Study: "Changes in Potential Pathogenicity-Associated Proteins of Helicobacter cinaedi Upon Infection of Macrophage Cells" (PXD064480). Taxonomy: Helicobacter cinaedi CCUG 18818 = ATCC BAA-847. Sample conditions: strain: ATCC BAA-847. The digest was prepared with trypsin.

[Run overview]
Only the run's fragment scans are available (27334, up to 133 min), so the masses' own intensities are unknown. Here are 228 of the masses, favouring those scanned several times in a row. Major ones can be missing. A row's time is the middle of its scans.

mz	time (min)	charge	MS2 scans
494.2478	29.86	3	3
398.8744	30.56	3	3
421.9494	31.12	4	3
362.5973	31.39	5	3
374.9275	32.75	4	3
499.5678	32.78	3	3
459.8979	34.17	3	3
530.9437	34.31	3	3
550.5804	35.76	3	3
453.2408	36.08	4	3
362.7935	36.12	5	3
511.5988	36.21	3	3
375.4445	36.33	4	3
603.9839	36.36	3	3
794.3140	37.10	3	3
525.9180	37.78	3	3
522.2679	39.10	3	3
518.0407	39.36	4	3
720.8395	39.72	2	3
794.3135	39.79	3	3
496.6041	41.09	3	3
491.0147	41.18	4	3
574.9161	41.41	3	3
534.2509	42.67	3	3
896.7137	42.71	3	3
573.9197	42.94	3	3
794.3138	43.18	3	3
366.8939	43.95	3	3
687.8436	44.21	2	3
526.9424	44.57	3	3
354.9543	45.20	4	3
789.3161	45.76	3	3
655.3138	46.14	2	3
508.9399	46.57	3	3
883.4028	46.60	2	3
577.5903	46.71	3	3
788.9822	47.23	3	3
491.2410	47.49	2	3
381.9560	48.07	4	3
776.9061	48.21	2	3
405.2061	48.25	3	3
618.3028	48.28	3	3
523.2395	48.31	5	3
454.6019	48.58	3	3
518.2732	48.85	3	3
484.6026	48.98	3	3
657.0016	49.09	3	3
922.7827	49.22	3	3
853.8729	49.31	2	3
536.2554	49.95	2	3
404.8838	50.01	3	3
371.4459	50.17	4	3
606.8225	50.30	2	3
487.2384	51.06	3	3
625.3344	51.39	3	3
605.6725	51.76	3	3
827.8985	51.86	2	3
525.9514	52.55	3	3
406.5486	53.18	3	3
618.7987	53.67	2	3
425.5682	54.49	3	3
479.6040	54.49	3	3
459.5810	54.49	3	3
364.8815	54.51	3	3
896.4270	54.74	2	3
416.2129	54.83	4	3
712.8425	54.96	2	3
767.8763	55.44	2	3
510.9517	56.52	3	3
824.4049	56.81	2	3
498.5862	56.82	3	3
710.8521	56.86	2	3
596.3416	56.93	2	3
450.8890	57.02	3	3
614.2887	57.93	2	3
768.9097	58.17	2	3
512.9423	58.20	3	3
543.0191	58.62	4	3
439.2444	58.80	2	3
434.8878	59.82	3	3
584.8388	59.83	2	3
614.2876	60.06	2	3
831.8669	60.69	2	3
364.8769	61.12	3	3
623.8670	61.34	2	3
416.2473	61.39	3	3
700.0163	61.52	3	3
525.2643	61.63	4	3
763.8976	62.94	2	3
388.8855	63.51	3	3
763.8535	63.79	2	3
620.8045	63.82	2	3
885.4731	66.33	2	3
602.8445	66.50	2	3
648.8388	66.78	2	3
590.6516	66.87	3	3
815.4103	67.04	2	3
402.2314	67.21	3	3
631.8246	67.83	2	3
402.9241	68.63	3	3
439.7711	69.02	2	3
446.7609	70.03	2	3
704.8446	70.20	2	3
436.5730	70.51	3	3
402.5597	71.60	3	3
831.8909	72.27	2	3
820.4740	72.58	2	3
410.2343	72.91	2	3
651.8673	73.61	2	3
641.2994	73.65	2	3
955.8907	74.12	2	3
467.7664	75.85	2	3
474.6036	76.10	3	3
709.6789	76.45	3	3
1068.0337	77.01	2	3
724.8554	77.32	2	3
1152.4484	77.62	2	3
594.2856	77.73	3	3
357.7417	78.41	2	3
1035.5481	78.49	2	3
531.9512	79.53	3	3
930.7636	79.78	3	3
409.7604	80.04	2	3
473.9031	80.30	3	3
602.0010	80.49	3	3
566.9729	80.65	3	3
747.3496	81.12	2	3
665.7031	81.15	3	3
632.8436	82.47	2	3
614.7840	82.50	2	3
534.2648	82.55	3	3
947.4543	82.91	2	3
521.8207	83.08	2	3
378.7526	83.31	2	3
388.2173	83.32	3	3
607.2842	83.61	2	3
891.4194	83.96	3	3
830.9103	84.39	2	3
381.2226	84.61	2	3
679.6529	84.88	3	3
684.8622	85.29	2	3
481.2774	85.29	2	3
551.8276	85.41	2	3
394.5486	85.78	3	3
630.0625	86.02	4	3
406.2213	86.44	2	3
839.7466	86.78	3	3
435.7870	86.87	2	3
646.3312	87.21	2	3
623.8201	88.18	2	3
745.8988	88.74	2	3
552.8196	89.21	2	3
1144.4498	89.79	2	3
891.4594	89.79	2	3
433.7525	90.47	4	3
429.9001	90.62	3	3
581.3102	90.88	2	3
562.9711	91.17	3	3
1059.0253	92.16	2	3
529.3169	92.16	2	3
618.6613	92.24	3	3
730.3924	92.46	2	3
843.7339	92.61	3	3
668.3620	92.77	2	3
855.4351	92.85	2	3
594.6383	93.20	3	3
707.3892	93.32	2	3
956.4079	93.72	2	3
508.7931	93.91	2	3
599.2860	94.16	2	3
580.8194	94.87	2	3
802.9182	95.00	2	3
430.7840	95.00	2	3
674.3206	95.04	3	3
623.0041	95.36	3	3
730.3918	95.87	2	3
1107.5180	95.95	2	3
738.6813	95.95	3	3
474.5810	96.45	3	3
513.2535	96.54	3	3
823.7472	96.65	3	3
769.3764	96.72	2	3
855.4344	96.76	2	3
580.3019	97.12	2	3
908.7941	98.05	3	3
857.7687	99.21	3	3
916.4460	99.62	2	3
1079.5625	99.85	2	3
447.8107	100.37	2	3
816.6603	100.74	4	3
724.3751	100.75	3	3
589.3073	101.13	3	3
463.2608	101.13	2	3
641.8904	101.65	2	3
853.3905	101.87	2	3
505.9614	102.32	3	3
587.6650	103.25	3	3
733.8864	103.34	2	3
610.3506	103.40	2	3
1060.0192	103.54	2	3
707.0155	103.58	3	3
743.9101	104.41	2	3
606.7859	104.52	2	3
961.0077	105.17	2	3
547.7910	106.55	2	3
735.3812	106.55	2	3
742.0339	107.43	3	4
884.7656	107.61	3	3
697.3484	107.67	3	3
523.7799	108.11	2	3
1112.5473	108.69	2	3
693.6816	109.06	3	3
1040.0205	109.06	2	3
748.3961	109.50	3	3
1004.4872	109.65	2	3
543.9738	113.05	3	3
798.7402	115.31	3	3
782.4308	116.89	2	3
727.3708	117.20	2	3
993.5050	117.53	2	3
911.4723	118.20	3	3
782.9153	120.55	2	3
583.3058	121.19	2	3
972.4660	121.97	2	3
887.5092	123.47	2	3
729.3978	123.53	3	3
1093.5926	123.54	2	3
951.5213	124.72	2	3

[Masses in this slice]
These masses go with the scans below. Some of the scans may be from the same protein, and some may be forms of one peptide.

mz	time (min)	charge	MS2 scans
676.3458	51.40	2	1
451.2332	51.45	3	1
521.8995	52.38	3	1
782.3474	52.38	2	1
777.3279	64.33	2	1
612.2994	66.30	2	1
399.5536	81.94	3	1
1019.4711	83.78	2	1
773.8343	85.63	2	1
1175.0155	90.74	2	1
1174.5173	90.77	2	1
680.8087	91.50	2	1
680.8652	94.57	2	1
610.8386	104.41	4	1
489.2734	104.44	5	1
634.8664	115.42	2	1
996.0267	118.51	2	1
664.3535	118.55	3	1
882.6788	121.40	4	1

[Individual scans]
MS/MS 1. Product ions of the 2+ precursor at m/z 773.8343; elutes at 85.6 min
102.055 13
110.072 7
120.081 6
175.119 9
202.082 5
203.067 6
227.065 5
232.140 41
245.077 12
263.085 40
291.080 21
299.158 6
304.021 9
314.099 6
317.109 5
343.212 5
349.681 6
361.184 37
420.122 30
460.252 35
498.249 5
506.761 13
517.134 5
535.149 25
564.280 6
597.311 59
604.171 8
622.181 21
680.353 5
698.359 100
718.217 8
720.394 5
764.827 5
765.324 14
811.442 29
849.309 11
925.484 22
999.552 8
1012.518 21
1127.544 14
Best candidate: C[Pyro-carbamidomethyl]FEDSNITHVEGR
Confidence in the match: likely
Interpreted peaks:
ion	m/z
immonium E	102.055
immonium H	110.072
immonium F	120.081
y1	175.119
internal SN	202.082
internal DS	203.067
internal ED-H2O	227.065
y2	232.140
internal ED	245.077
a2	263.085
b2	291.080
internal DSN	317.109
y6 2+	349.681
y3	361.184
b3	420.122
y4	460.252
y9-NH3 2+	498.249
y9 2+	506.761
b4-H2O	517.134
b4	535.149
y10 2+	564.280
y5	597.311
b5-H2O	604.171
b5	622.181
y6-H2O	680.353
y6	698.359
b6-H2O	718.217
prec-H2O 2+	764.827
prec-NH3 2+	765.324
y7	811.442
b7	849.309
y8	925.484
y9	1012.518
y10	1127.544

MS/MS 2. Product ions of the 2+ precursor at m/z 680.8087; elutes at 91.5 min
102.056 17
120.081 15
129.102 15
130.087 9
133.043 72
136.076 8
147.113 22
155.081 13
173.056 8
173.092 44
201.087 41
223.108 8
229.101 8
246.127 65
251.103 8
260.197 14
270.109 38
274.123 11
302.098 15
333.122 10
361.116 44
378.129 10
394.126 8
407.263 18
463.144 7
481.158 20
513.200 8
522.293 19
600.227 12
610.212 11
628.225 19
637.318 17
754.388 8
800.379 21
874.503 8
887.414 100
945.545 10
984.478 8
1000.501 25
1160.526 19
Best candidate: AEC[Carbamidomethyl]ISYDDFIK
Confidence in the match: near certain
Interpreted peaks:
ion	m/z
immonium E	102.056
immonium F	120.081
y1-H2O	129.102
y1-NH3	130.087
immonium C(cam)	133.043
immonium Y	136.076
y1	147.113
a2	173.092
b2	201.087
internal SY-CO	223.108
internal C[Carbamidomethyl]I-CO	246.127
internal SY	251.103
y2	260.197
internal C[Carbamidomethyl]I	274.123
a3	333.122
b3	361.116
internal DDF	378.129
internal YDD	394.126
y3	407.263
internal SYDD	481.158
y4	522.293
y5	637.318
y6	800.379
y7	887.414
y8	1000.501
y9	1160.526

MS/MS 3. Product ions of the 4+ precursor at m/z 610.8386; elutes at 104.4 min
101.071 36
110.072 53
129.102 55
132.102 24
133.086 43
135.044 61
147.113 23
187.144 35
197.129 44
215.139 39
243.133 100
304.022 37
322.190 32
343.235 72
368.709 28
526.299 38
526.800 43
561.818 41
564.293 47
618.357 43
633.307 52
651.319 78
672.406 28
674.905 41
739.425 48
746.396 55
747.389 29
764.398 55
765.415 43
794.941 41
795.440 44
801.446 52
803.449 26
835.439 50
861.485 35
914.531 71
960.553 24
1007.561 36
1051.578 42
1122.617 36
Best candidate: GANAHLSIAQELLAHLESNKPVK
Confidence in the match: near certain
Interpreted peaks:
ion	m/z
a2	101.071
immonium H	110.072
y1-H2O	129.102
y1	147.113
internal PV	197.129
internal EL-CO	215.139
internal EL	243.133
internal AHL	322.190
y3	343.235
y9 2+	526.299
y9 2+ isotope	526.800
y10 2+	561.818
b6	564.293
y11 2+	618.357
b7-H2O	633.307
b7	651.319
y6	672.406
y12 2+	674.905
y13 2+	739.425
b8-H2O	746.396
b8-NH3	747.389
b8	764.398
b22 3+	765.415
y14-NH3 2+	794.941
y14-NH3 2+ isotope	795.440
y7	801.446
y14 2+	803.449
b9	835.439
y8	914.531
y9	1051.578
y10	1122.617

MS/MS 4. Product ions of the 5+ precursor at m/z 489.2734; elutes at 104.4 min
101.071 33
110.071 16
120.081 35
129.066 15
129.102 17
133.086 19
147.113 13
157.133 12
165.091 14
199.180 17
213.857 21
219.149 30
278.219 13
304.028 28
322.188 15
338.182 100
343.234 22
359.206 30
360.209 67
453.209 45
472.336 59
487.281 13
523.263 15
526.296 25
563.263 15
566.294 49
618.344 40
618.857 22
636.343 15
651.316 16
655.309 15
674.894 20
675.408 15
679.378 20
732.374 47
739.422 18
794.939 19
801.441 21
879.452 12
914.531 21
Best candidate: GANAHLSIAQELLAHLESNKPVK as its M+2 isotope
Confidence in the match: very likely
Interpreted peaks:
ion	m/z
a2	101.071
immonium H	110.071
b2	129.066
y1-H2O	129.102
y1	147.113
internal AHL	322.188
internal HLS	338.182
y3	343.234
y9 2+	526.296
b7	651.316
y12 2+	674.894
y13 2+	739.422
y14-NH3 2+	794.939
y7	801.441
y8	914.531

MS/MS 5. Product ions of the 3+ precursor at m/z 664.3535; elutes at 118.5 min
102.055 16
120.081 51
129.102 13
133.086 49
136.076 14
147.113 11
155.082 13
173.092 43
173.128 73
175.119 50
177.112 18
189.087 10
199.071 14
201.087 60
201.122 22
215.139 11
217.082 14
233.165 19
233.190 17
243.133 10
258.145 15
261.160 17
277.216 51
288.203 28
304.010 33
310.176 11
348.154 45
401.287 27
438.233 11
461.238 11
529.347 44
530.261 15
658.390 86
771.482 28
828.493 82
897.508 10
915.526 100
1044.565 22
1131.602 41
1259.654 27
Best candidate: AEFLASLGASESGLEQIIR
Confidence in the match: near certain
Interpreted peaks:
ion	m/z
immonium E	102.055
immonium F	120.081
a2	173.092
internal SL-CO	173.128
y1	175.119
internal SE-CO	189.087
internal SE-H2O	199.071
b2	201.087
internal SL	201.122
internal LE-CO	215.139
internal SE	217.082
internal FL-CO	233.165
internal LE	243.133
internal SLG	258.145
internal FL	261.160
y2	288.203
b3	348.154
y3	401.287
b4	461.238
y4	529.347
y5	658.390
y7	828.493
y8-H2O	897.508
y8	915.526
y9	1044.565
y10	1131.602
y12	1259.654

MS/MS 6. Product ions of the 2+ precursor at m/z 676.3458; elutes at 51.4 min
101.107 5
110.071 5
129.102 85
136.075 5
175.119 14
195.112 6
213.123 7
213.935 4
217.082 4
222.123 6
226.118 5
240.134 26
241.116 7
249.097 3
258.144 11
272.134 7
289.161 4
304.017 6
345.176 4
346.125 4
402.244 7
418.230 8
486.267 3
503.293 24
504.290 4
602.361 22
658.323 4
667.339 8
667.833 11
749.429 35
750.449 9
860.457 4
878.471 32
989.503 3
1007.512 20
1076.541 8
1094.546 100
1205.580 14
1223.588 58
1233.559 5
Best candidate: KESEEFVTLNR
Confidence in the match: near certain
Interpreted peaks:
ion	m/z
a1	101.107
y1	175.119
internal ES	217.082
b2-H2O	240.134
b2-NH3	241.116
b2	258.144
y2-NH3	272.134
y2	289.161
b3	345.176
internal ESE	346.125
y3	402.244
y4-NH3	486.267
y4	503.293
y5	602.361
prec-H2O 2+	667.339
prec-NH3 2+	667.833
y6	749.429
y7-H2O	860.457
y7	878.471
y8-H2O	989.503
y8	1007.512
y9-H2O	1076.541
y9	1094.546
y10-H2O	1205.580
y10	1223.588

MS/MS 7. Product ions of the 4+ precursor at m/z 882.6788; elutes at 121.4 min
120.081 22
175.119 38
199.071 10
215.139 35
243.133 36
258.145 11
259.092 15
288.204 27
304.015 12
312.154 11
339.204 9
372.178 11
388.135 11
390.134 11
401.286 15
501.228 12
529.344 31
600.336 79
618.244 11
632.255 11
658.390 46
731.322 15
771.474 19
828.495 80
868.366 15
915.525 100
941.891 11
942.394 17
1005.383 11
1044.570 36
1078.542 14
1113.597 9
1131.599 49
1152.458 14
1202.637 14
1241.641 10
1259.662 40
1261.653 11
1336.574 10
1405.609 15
Best candidate: IEEEMVGMEDSERAEFLASLGASESGLEQIIR as its M+2 isotope
Confidence in the match: near certain
Interpreted peaks:
ion	m/z
immonium F	120.081
y1	175.119
a2	215.139
b2	243.133
internal SLG	258.145
internal EE	259.092
y2	288.204
b3	372.178
internal EEE	388.135
internal EEM	390.134
y3	401.286
b4	501.228
y4	529.344
b5	632.255
y5	658.390
b6	731.322
y6	771.474
y7	828.495
b15 2+	868.366
y8	915.525
b16 2+	941.891
b16 2+ isotope	942.394
y9	1044.570
y10-H2O	1113.597
y10	1131.599
y11	1202.637
y12-H2O	1241.641
y12	1259.662

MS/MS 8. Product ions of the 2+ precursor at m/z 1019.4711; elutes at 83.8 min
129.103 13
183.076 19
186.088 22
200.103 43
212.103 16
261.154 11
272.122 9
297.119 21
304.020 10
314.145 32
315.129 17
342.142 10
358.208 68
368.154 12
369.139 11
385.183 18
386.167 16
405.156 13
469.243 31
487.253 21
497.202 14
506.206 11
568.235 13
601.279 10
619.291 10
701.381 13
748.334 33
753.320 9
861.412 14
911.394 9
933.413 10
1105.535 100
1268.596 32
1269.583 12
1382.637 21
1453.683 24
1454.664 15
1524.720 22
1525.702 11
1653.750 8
Best candidate: AQNAEAANYPFC[Carbamidomethyl]TIEPNK
Confidence in the match: near certain
Interpreted peaks:
ion	m/z
y1-H2O	129.103
b2-NH3	183.076
internal NA	186.088
b2	200.103
internal PN	212.103
y2	261.154
internal AEA	272.122
b3-NH3	297.119
b3	314.145
internal NAE	315.129
y3	358.208
b4-NH3	368.154
b4	385.183
internal NAEA	386.167
internal PFC[Carbamidomethyl]	405.156
y4-H2O	469.243
y4	487.253
b5-NH3	497.202
internal PFC[Carbamidomethyl]T	506.206
b6-NH3	568.235
internal PFC[Carbamidomethyl]TI	619.291
y6	701.381
internal PFC[Carbamidomethyl]TIE	748.334
b8-NH3	753.320
y7	861.412
b9	933.413
y9	1105.535
y10	1268.596
y11	1382.637
y12	1453.683
y13	1524.720
y14	1653.750

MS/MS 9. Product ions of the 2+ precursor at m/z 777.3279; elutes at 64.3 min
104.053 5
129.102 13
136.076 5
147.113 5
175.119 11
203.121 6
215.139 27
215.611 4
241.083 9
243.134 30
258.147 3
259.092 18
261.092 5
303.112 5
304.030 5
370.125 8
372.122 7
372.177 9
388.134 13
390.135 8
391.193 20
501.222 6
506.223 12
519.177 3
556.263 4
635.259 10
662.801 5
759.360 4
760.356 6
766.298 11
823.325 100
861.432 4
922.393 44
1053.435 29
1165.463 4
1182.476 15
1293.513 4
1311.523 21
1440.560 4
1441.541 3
Best candidate: IEEEMVGMEDSER
Confidence in the match: near certain
Interpreted peaks:
ion	m/z
immonium M	104.053
y1	175.119
a2	215.139
internal EE-H2O	241.083
b2	243.134
internal EE	259.092
internal EM	261.092
internal EEE-H2O	370.125
internal EEM-H2O	372.122
b3	372.177
internal EEE	388.134
internal EEM	390.135
y3	391.193
b4	501.222
y4	506.223
internal EEEM	519.177
y5	635.259
y6	766.298
y7	823.325
y8	922.393
y9	1053.435
y10	1182.476
y11-H2O	1293.513
y11	1311.523
y12	1440.560

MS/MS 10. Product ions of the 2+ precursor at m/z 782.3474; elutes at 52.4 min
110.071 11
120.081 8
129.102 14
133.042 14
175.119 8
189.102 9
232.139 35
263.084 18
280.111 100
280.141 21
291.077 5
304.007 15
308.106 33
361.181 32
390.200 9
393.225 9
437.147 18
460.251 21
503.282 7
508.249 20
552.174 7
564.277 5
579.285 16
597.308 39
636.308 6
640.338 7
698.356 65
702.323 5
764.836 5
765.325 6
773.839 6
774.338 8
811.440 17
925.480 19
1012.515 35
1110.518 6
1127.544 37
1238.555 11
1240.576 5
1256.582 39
Best candidate: C[Carbamidomethyl]FEDSNITHVEGR
Confidence in the match: near certain
Interpreted peaks:
ion	m/z
immonium H	110.071
immonium F	120.081
a1	133.042
y1	175.119
y2	232.139
a2	280.111
b2	308.106
y3	361.181
b3	437.147
y4	460.251
b4	552.174
y10 2+	564.277
y5	597.308
y6	698.356
y12 2+	702.323
prec-NH3 2+	773.839
prec-NH3 2+ isotope	774.338
y7	811.440
y8	925.480
y9	1012.515
y10-NH3	1110.518
y10	1127.544
y11	1256.582

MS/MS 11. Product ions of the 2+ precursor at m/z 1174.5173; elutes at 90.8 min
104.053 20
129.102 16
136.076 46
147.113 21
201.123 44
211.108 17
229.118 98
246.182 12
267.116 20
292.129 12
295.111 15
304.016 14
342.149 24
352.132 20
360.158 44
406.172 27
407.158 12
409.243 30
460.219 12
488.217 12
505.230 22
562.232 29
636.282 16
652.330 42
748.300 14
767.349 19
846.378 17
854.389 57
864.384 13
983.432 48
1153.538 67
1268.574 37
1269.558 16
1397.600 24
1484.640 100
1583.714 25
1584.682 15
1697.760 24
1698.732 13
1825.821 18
Best candidate: EVMYGANVSEDGLESDNEYVK
Confidence in the match: near certain
Interpreted peaks:
ion	m/z
immonium M	104.053
y1-H2O	129.102
immonium Y	136.076
y1	147.113
a2	201.123
b2-H2O	211.108
b2	229.118
y2	246.182
internal MY-CO	267.116
internal YGA	292.129
internal MY	295.111
b3-H2O	342.149
internal MYG	352.132
b3	360.158
internal YGAN	406.172
internal NEY	407.158
y3	409.243
b5-H2O	562.232
y5	652.330
b7-NH3	748.300
y6	767.349
b8-H2O	846.378
y7	854.389
b8	864.384
y8	983.432
y10	1153.538
y11	1268.574
y12	1397.600
y13	1484.640
y14	1583.714
y15	1697.760
y17	1825.821

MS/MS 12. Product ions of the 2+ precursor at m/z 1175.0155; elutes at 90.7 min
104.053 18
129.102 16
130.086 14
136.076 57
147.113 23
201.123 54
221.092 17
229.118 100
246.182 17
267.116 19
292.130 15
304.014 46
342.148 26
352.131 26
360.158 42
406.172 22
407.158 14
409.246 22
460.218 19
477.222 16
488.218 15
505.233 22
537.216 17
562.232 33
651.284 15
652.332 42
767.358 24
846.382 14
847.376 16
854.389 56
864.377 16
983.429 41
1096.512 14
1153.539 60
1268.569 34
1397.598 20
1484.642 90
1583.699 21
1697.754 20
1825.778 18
Best candidate: EVMYGANVSEDGLESDNEYVK as its M+1 isotope
Confidence in the match: near certain
Interpreted peaks:
ion	m/z
immonium M	104.053
y1-H2O	129.102
y1-NH3	130.086
immonium Y	136.076
y1	147.113
a2	201.123
internal YG	221.092
b2	229.118
y2	246.182
internal YGA	292.130
b3-H2O	342.148
internal MYG	352.131
b3	360.158
internal YGAN	406.172
internal NEY	407.158
y3	409.246
b5-H2O	562.232
b6	651.284
y5	652.332
y6	767.358
b8-H2O	846.382
b8-NH3	847.376
y7	854.389
y8	983.429
y9	1096.512
y10	1153.539
y11	1268.569
y12	1397.598
y13	1484.642
y14	1583.699
y15	1697.754

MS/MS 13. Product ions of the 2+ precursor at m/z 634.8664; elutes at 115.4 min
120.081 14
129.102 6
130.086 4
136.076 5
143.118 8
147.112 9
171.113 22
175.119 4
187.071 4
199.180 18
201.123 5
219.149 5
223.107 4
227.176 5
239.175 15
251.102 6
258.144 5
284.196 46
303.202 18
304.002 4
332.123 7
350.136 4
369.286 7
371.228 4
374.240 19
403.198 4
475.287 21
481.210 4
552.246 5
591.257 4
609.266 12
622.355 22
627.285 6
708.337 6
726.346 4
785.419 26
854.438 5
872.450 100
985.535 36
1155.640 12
Best candidate: LGLISYFTAGVK
Confidence in the match: near certain
Interpreted peaks:
ion	m/z
immonium F	120.081
y1-H2O	129.102
y1-NH3	130.086
immonium Y	136.076
a2	143.118
y1	147.112
b2	171.113
internal LI-CO	199.180
internal IS	201.123
internal SY-CO	223.107
internal LI	227.176
internal SY	251.102
b3	284.196
y3	303.202
internal GLIS	371.228
y4	374.240
y5	475.287
y6	622.355
y7	785.419
y8-H2O	854.438
y8	872.450
y9	985.535
y11	1155.640

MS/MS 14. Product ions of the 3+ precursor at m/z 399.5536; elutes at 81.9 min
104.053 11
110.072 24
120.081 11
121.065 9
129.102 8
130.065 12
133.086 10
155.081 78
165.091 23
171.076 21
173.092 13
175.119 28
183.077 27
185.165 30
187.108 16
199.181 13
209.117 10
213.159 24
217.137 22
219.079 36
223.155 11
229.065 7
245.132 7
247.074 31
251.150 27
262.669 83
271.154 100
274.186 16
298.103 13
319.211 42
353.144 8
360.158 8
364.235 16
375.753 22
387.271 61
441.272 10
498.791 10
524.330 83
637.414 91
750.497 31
Best candidate: EADMILHIVR
Confidence in the match: near certain
Interpreted peaks:
ion	m/z
immonium M	104.053
immonium H	110.072
a2	173.092
y1	175.119
b2-H2O	183.077
internal IV-CO	185.165
internal IV	213.159
internal MI-CO	217.137
internal DM-CO	219.079
internal LH-CO	223.155
internal MI	245.132
internal DM	247.074
internal LH	251.150
y4 2+	262.669
y2	274.186
b3-H2O	298.103
y5 2+	319.211
internal DMI	360.158
internal ILH	364.235
y6 2+	375.753
y3	387.271
y7 2+	441.272
y8 2+	498.791
y4	524.330
y5	637.414
y6	750.497

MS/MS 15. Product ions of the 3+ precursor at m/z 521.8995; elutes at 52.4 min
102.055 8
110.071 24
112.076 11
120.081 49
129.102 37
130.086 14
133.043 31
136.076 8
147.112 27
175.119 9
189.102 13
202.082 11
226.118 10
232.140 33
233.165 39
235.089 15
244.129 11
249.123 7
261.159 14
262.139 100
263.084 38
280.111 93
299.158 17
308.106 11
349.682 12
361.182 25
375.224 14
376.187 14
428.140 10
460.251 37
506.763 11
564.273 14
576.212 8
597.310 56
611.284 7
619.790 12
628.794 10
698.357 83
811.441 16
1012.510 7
Same neutral mass as scan 10, in a different charge state and at about the same time. The peaks in common include that scan's y2, y3, y4, y5, y6, y7, y9 and y10 2+.
Best candidate: C[Carbamidomethyl]FEDSNITHVEGR
Confidence in the match: near certain
Interpreted peaks:
ion	m/z
immonium E	102.055
immonium H	110.071
immonium F	120.081
a1	133.043
y1	175.119
internal SN	202.082
y2	232.140
a2	280.111
y5 2+	299.158
b2	308.106
y6 2+	349.682
y3	361.182
y4	460.251
y9 2+	506.763
y10 2+	564.273
y5	597.310
y11-H2O 2+	619.790
y11 2+	628.794
y6	698.357
y7	811.441
y9	1012.510

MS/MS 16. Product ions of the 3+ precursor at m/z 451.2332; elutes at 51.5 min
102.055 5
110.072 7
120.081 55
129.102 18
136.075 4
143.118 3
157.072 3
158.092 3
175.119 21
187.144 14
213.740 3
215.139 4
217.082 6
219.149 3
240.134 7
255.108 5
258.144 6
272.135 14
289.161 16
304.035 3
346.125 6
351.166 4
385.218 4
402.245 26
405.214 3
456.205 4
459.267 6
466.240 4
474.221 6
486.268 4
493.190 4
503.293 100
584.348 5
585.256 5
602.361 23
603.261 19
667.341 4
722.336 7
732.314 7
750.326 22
Same neutral mass as scan 6, at another charge and at about the same time. The peaks in common include that scan's b2, y1, y2, y3, y4 and y5.
Best candidate: KESEEFVTLNR
Confidence in the match: near certain
Interpreted peaks:
ion	m/z
immonium E	102.055
immonium F	120.081
y1-NH3	158.092
y1	175.119
internal TL-CO	187.144
internal TL	215.139
internal ES	217.082
b2-H2O	240.134
b2	258.144
y2-NH3	272.135
y2	289.161
internal ESE	346.125
y3-NH3	385.218
y3	402.245
b4-H2O	456.205
b4	474.221
y4-NH3	486.268
internal SEEF	493.190
y4	503.293
y5-H2O	584.348
b5-H2O	585.256
y5	602.361
b5	603.261
a6	722.336
b6-H2O	732.314
b6	750.326

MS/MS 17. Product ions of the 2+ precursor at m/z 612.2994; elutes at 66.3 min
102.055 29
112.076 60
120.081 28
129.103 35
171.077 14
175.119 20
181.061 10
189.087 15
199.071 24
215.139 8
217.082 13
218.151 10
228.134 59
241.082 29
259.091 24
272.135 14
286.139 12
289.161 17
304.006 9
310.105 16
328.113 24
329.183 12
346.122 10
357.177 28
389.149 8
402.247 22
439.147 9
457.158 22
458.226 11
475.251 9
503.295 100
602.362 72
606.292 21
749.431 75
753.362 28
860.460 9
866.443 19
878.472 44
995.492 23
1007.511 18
Relative to scan 6, the neutral mass is about 128.09 Da lighter. Recurring here: scan 6's y1, y2, y3, y4, y5, y6, y7 and y8. Shifted by that mass: that scan's b3 to 217.082 (b2 here).
Best candidate: ESEEFVTLNR
Confidence in the match: near certain
Interpreted peaks:
ion	m/z
a1	102.055
immonium F	120.081
y1	175.119
a2	189.087
b2-H2O	199.071
internal TL	215.139
b2	217.082
internal LN	228.134
internal EE-H2O	241.082
internal EE	259.091
y2-NH3	272.135
y2	289.161
b3-H2O	328.113
internal TLN	329.183
b3	346.122
y3	402.247
b4-H2O	457.158
y4	503.295
y5	602.362
y6	749.431
y7-H2O	860.460
y7	878.472
y8	1007.511

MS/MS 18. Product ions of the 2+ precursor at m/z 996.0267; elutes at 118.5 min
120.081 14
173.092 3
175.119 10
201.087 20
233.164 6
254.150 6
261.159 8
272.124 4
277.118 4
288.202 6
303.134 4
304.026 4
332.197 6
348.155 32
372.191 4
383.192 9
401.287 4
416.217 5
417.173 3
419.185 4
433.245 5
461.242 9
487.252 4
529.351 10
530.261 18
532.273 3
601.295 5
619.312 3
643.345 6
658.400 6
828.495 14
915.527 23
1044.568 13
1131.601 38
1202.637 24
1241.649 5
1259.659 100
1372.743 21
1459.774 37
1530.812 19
The same neutral mass as scan 5, in a different charge state and at about the same time. Shared peaks include that scan's y2, y3, y4, y7, y8, y9, y10 and y12.
Best candidate: AEFLASLGASESGLEQIIR
Confidence in the match: near certain
Interpreted peaks:
ion	m/z
immonium F	120.081
a2	173.092
y1	175.119
b2	201.087
internal FL-CO	233.164
internal FL	261.159
internal EF	277.118
y2	288.202
internal FLA	332.197
b3	348.155
y3	401.287
a4	433.245
b4	461.242
y4	529.351
b5	532.273
b6-H2O	601.295
b6	619.312
y7	828.495
y8	915.527
y9	1044.568
y10	1131.601
y11	1202.637
y12-H2O	1241.649
y12	1259.659
y13	1372.743
y14	1459.774
y15	1530.812

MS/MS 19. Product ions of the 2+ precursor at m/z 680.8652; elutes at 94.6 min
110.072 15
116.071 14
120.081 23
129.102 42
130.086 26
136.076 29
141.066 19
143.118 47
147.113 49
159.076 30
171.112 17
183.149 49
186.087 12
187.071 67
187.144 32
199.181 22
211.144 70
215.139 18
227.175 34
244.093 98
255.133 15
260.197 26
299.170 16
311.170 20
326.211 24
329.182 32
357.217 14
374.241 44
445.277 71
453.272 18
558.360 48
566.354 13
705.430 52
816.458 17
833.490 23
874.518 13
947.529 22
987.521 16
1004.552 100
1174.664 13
Best candidate: GEGLGNQFLANIK
Confidence in the match: near certain
Interpreted peaks:
ion	m/z
immonium F	120.081
y1-H2O	129.102
y1-NH3	130.086
internal GL-CO	143.118
y1	147.113
a2	159.076
internal GL	171.112
internal AN	186.087
b2	187.071
b3	244.093
y2	260.197
internal LAN	299.170
y3-NH3	357.217
y3	374.241
y4	445.277
y5	558.360
y6	705.430
y7-NH3	816.458
y7	833.490
y8	947.529
y9-NH3	987.521
y9	1004.552
y11	1174.664

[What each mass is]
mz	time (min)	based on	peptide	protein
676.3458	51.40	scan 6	KESEEFVTLNR	ychF
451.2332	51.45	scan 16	KESEEFVTLNR	ychF
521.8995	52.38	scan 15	C[Carbamidomethyl]FEDSNITHVEGR	ychF
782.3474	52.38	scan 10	C[Carbamidomethyl]FEDSNITHVEGR	ychF
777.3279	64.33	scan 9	IEEEMVGMEDSER	ychF
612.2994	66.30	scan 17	ESEEFVTLNR	ychF
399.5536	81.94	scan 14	EADMILHIVR	ychF
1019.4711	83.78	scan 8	AQNAEAANYPFC[Carbamidomethyl]TIEPNK	ychF
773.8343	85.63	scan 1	C[Pyro-carbamidomethyl]FEDSNITHVEGR (uncertain)	ychF, if the peptide is right
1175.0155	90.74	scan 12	EVMYGANVSEDGLESDNEYVK as its M+1 isotope	ychF
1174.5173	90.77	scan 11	EVMYGANVSEDGLESDNEYVK	ychF
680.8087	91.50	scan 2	AEC[Carbamidomethyl]ISYDDFIK	ychF
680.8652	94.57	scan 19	GEGLGNQFLANIK	ychF
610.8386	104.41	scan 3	GANAHLSIAQELLAHLESNKPVK	ychF
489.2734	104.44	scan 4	GANAHLSIAQELLAHLESNKPVK as its M+2 isotope	ychF
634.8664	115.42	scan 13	LGLISYFTAGVK	ychF
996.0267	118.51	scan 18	AEFLASLGASESGLEQIIR	ychF
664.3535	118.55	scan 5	AEFLASLGASESGLEQIIR	ychF
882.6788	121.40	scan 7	IEEEMVGMEDSERAEFLASLGASESGLEQIIR as its M+2 isotope	ychF

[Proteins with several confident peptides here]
- Scans 2, 3, 4, 5, 6, 7, 8, 9, 10, 11, 12, 13, 14, 15, 16, 17, 18 and 19: 13 peptides of Ribosome-binding ATPase YchF (ychF, A0AAI8QGP4). These scans cover residues 25-42, 84-119, 157-179, 184-194, 203-223, 243-274, 280-291 and 322-332 of its 366 residues. Scan 1 may belong here too.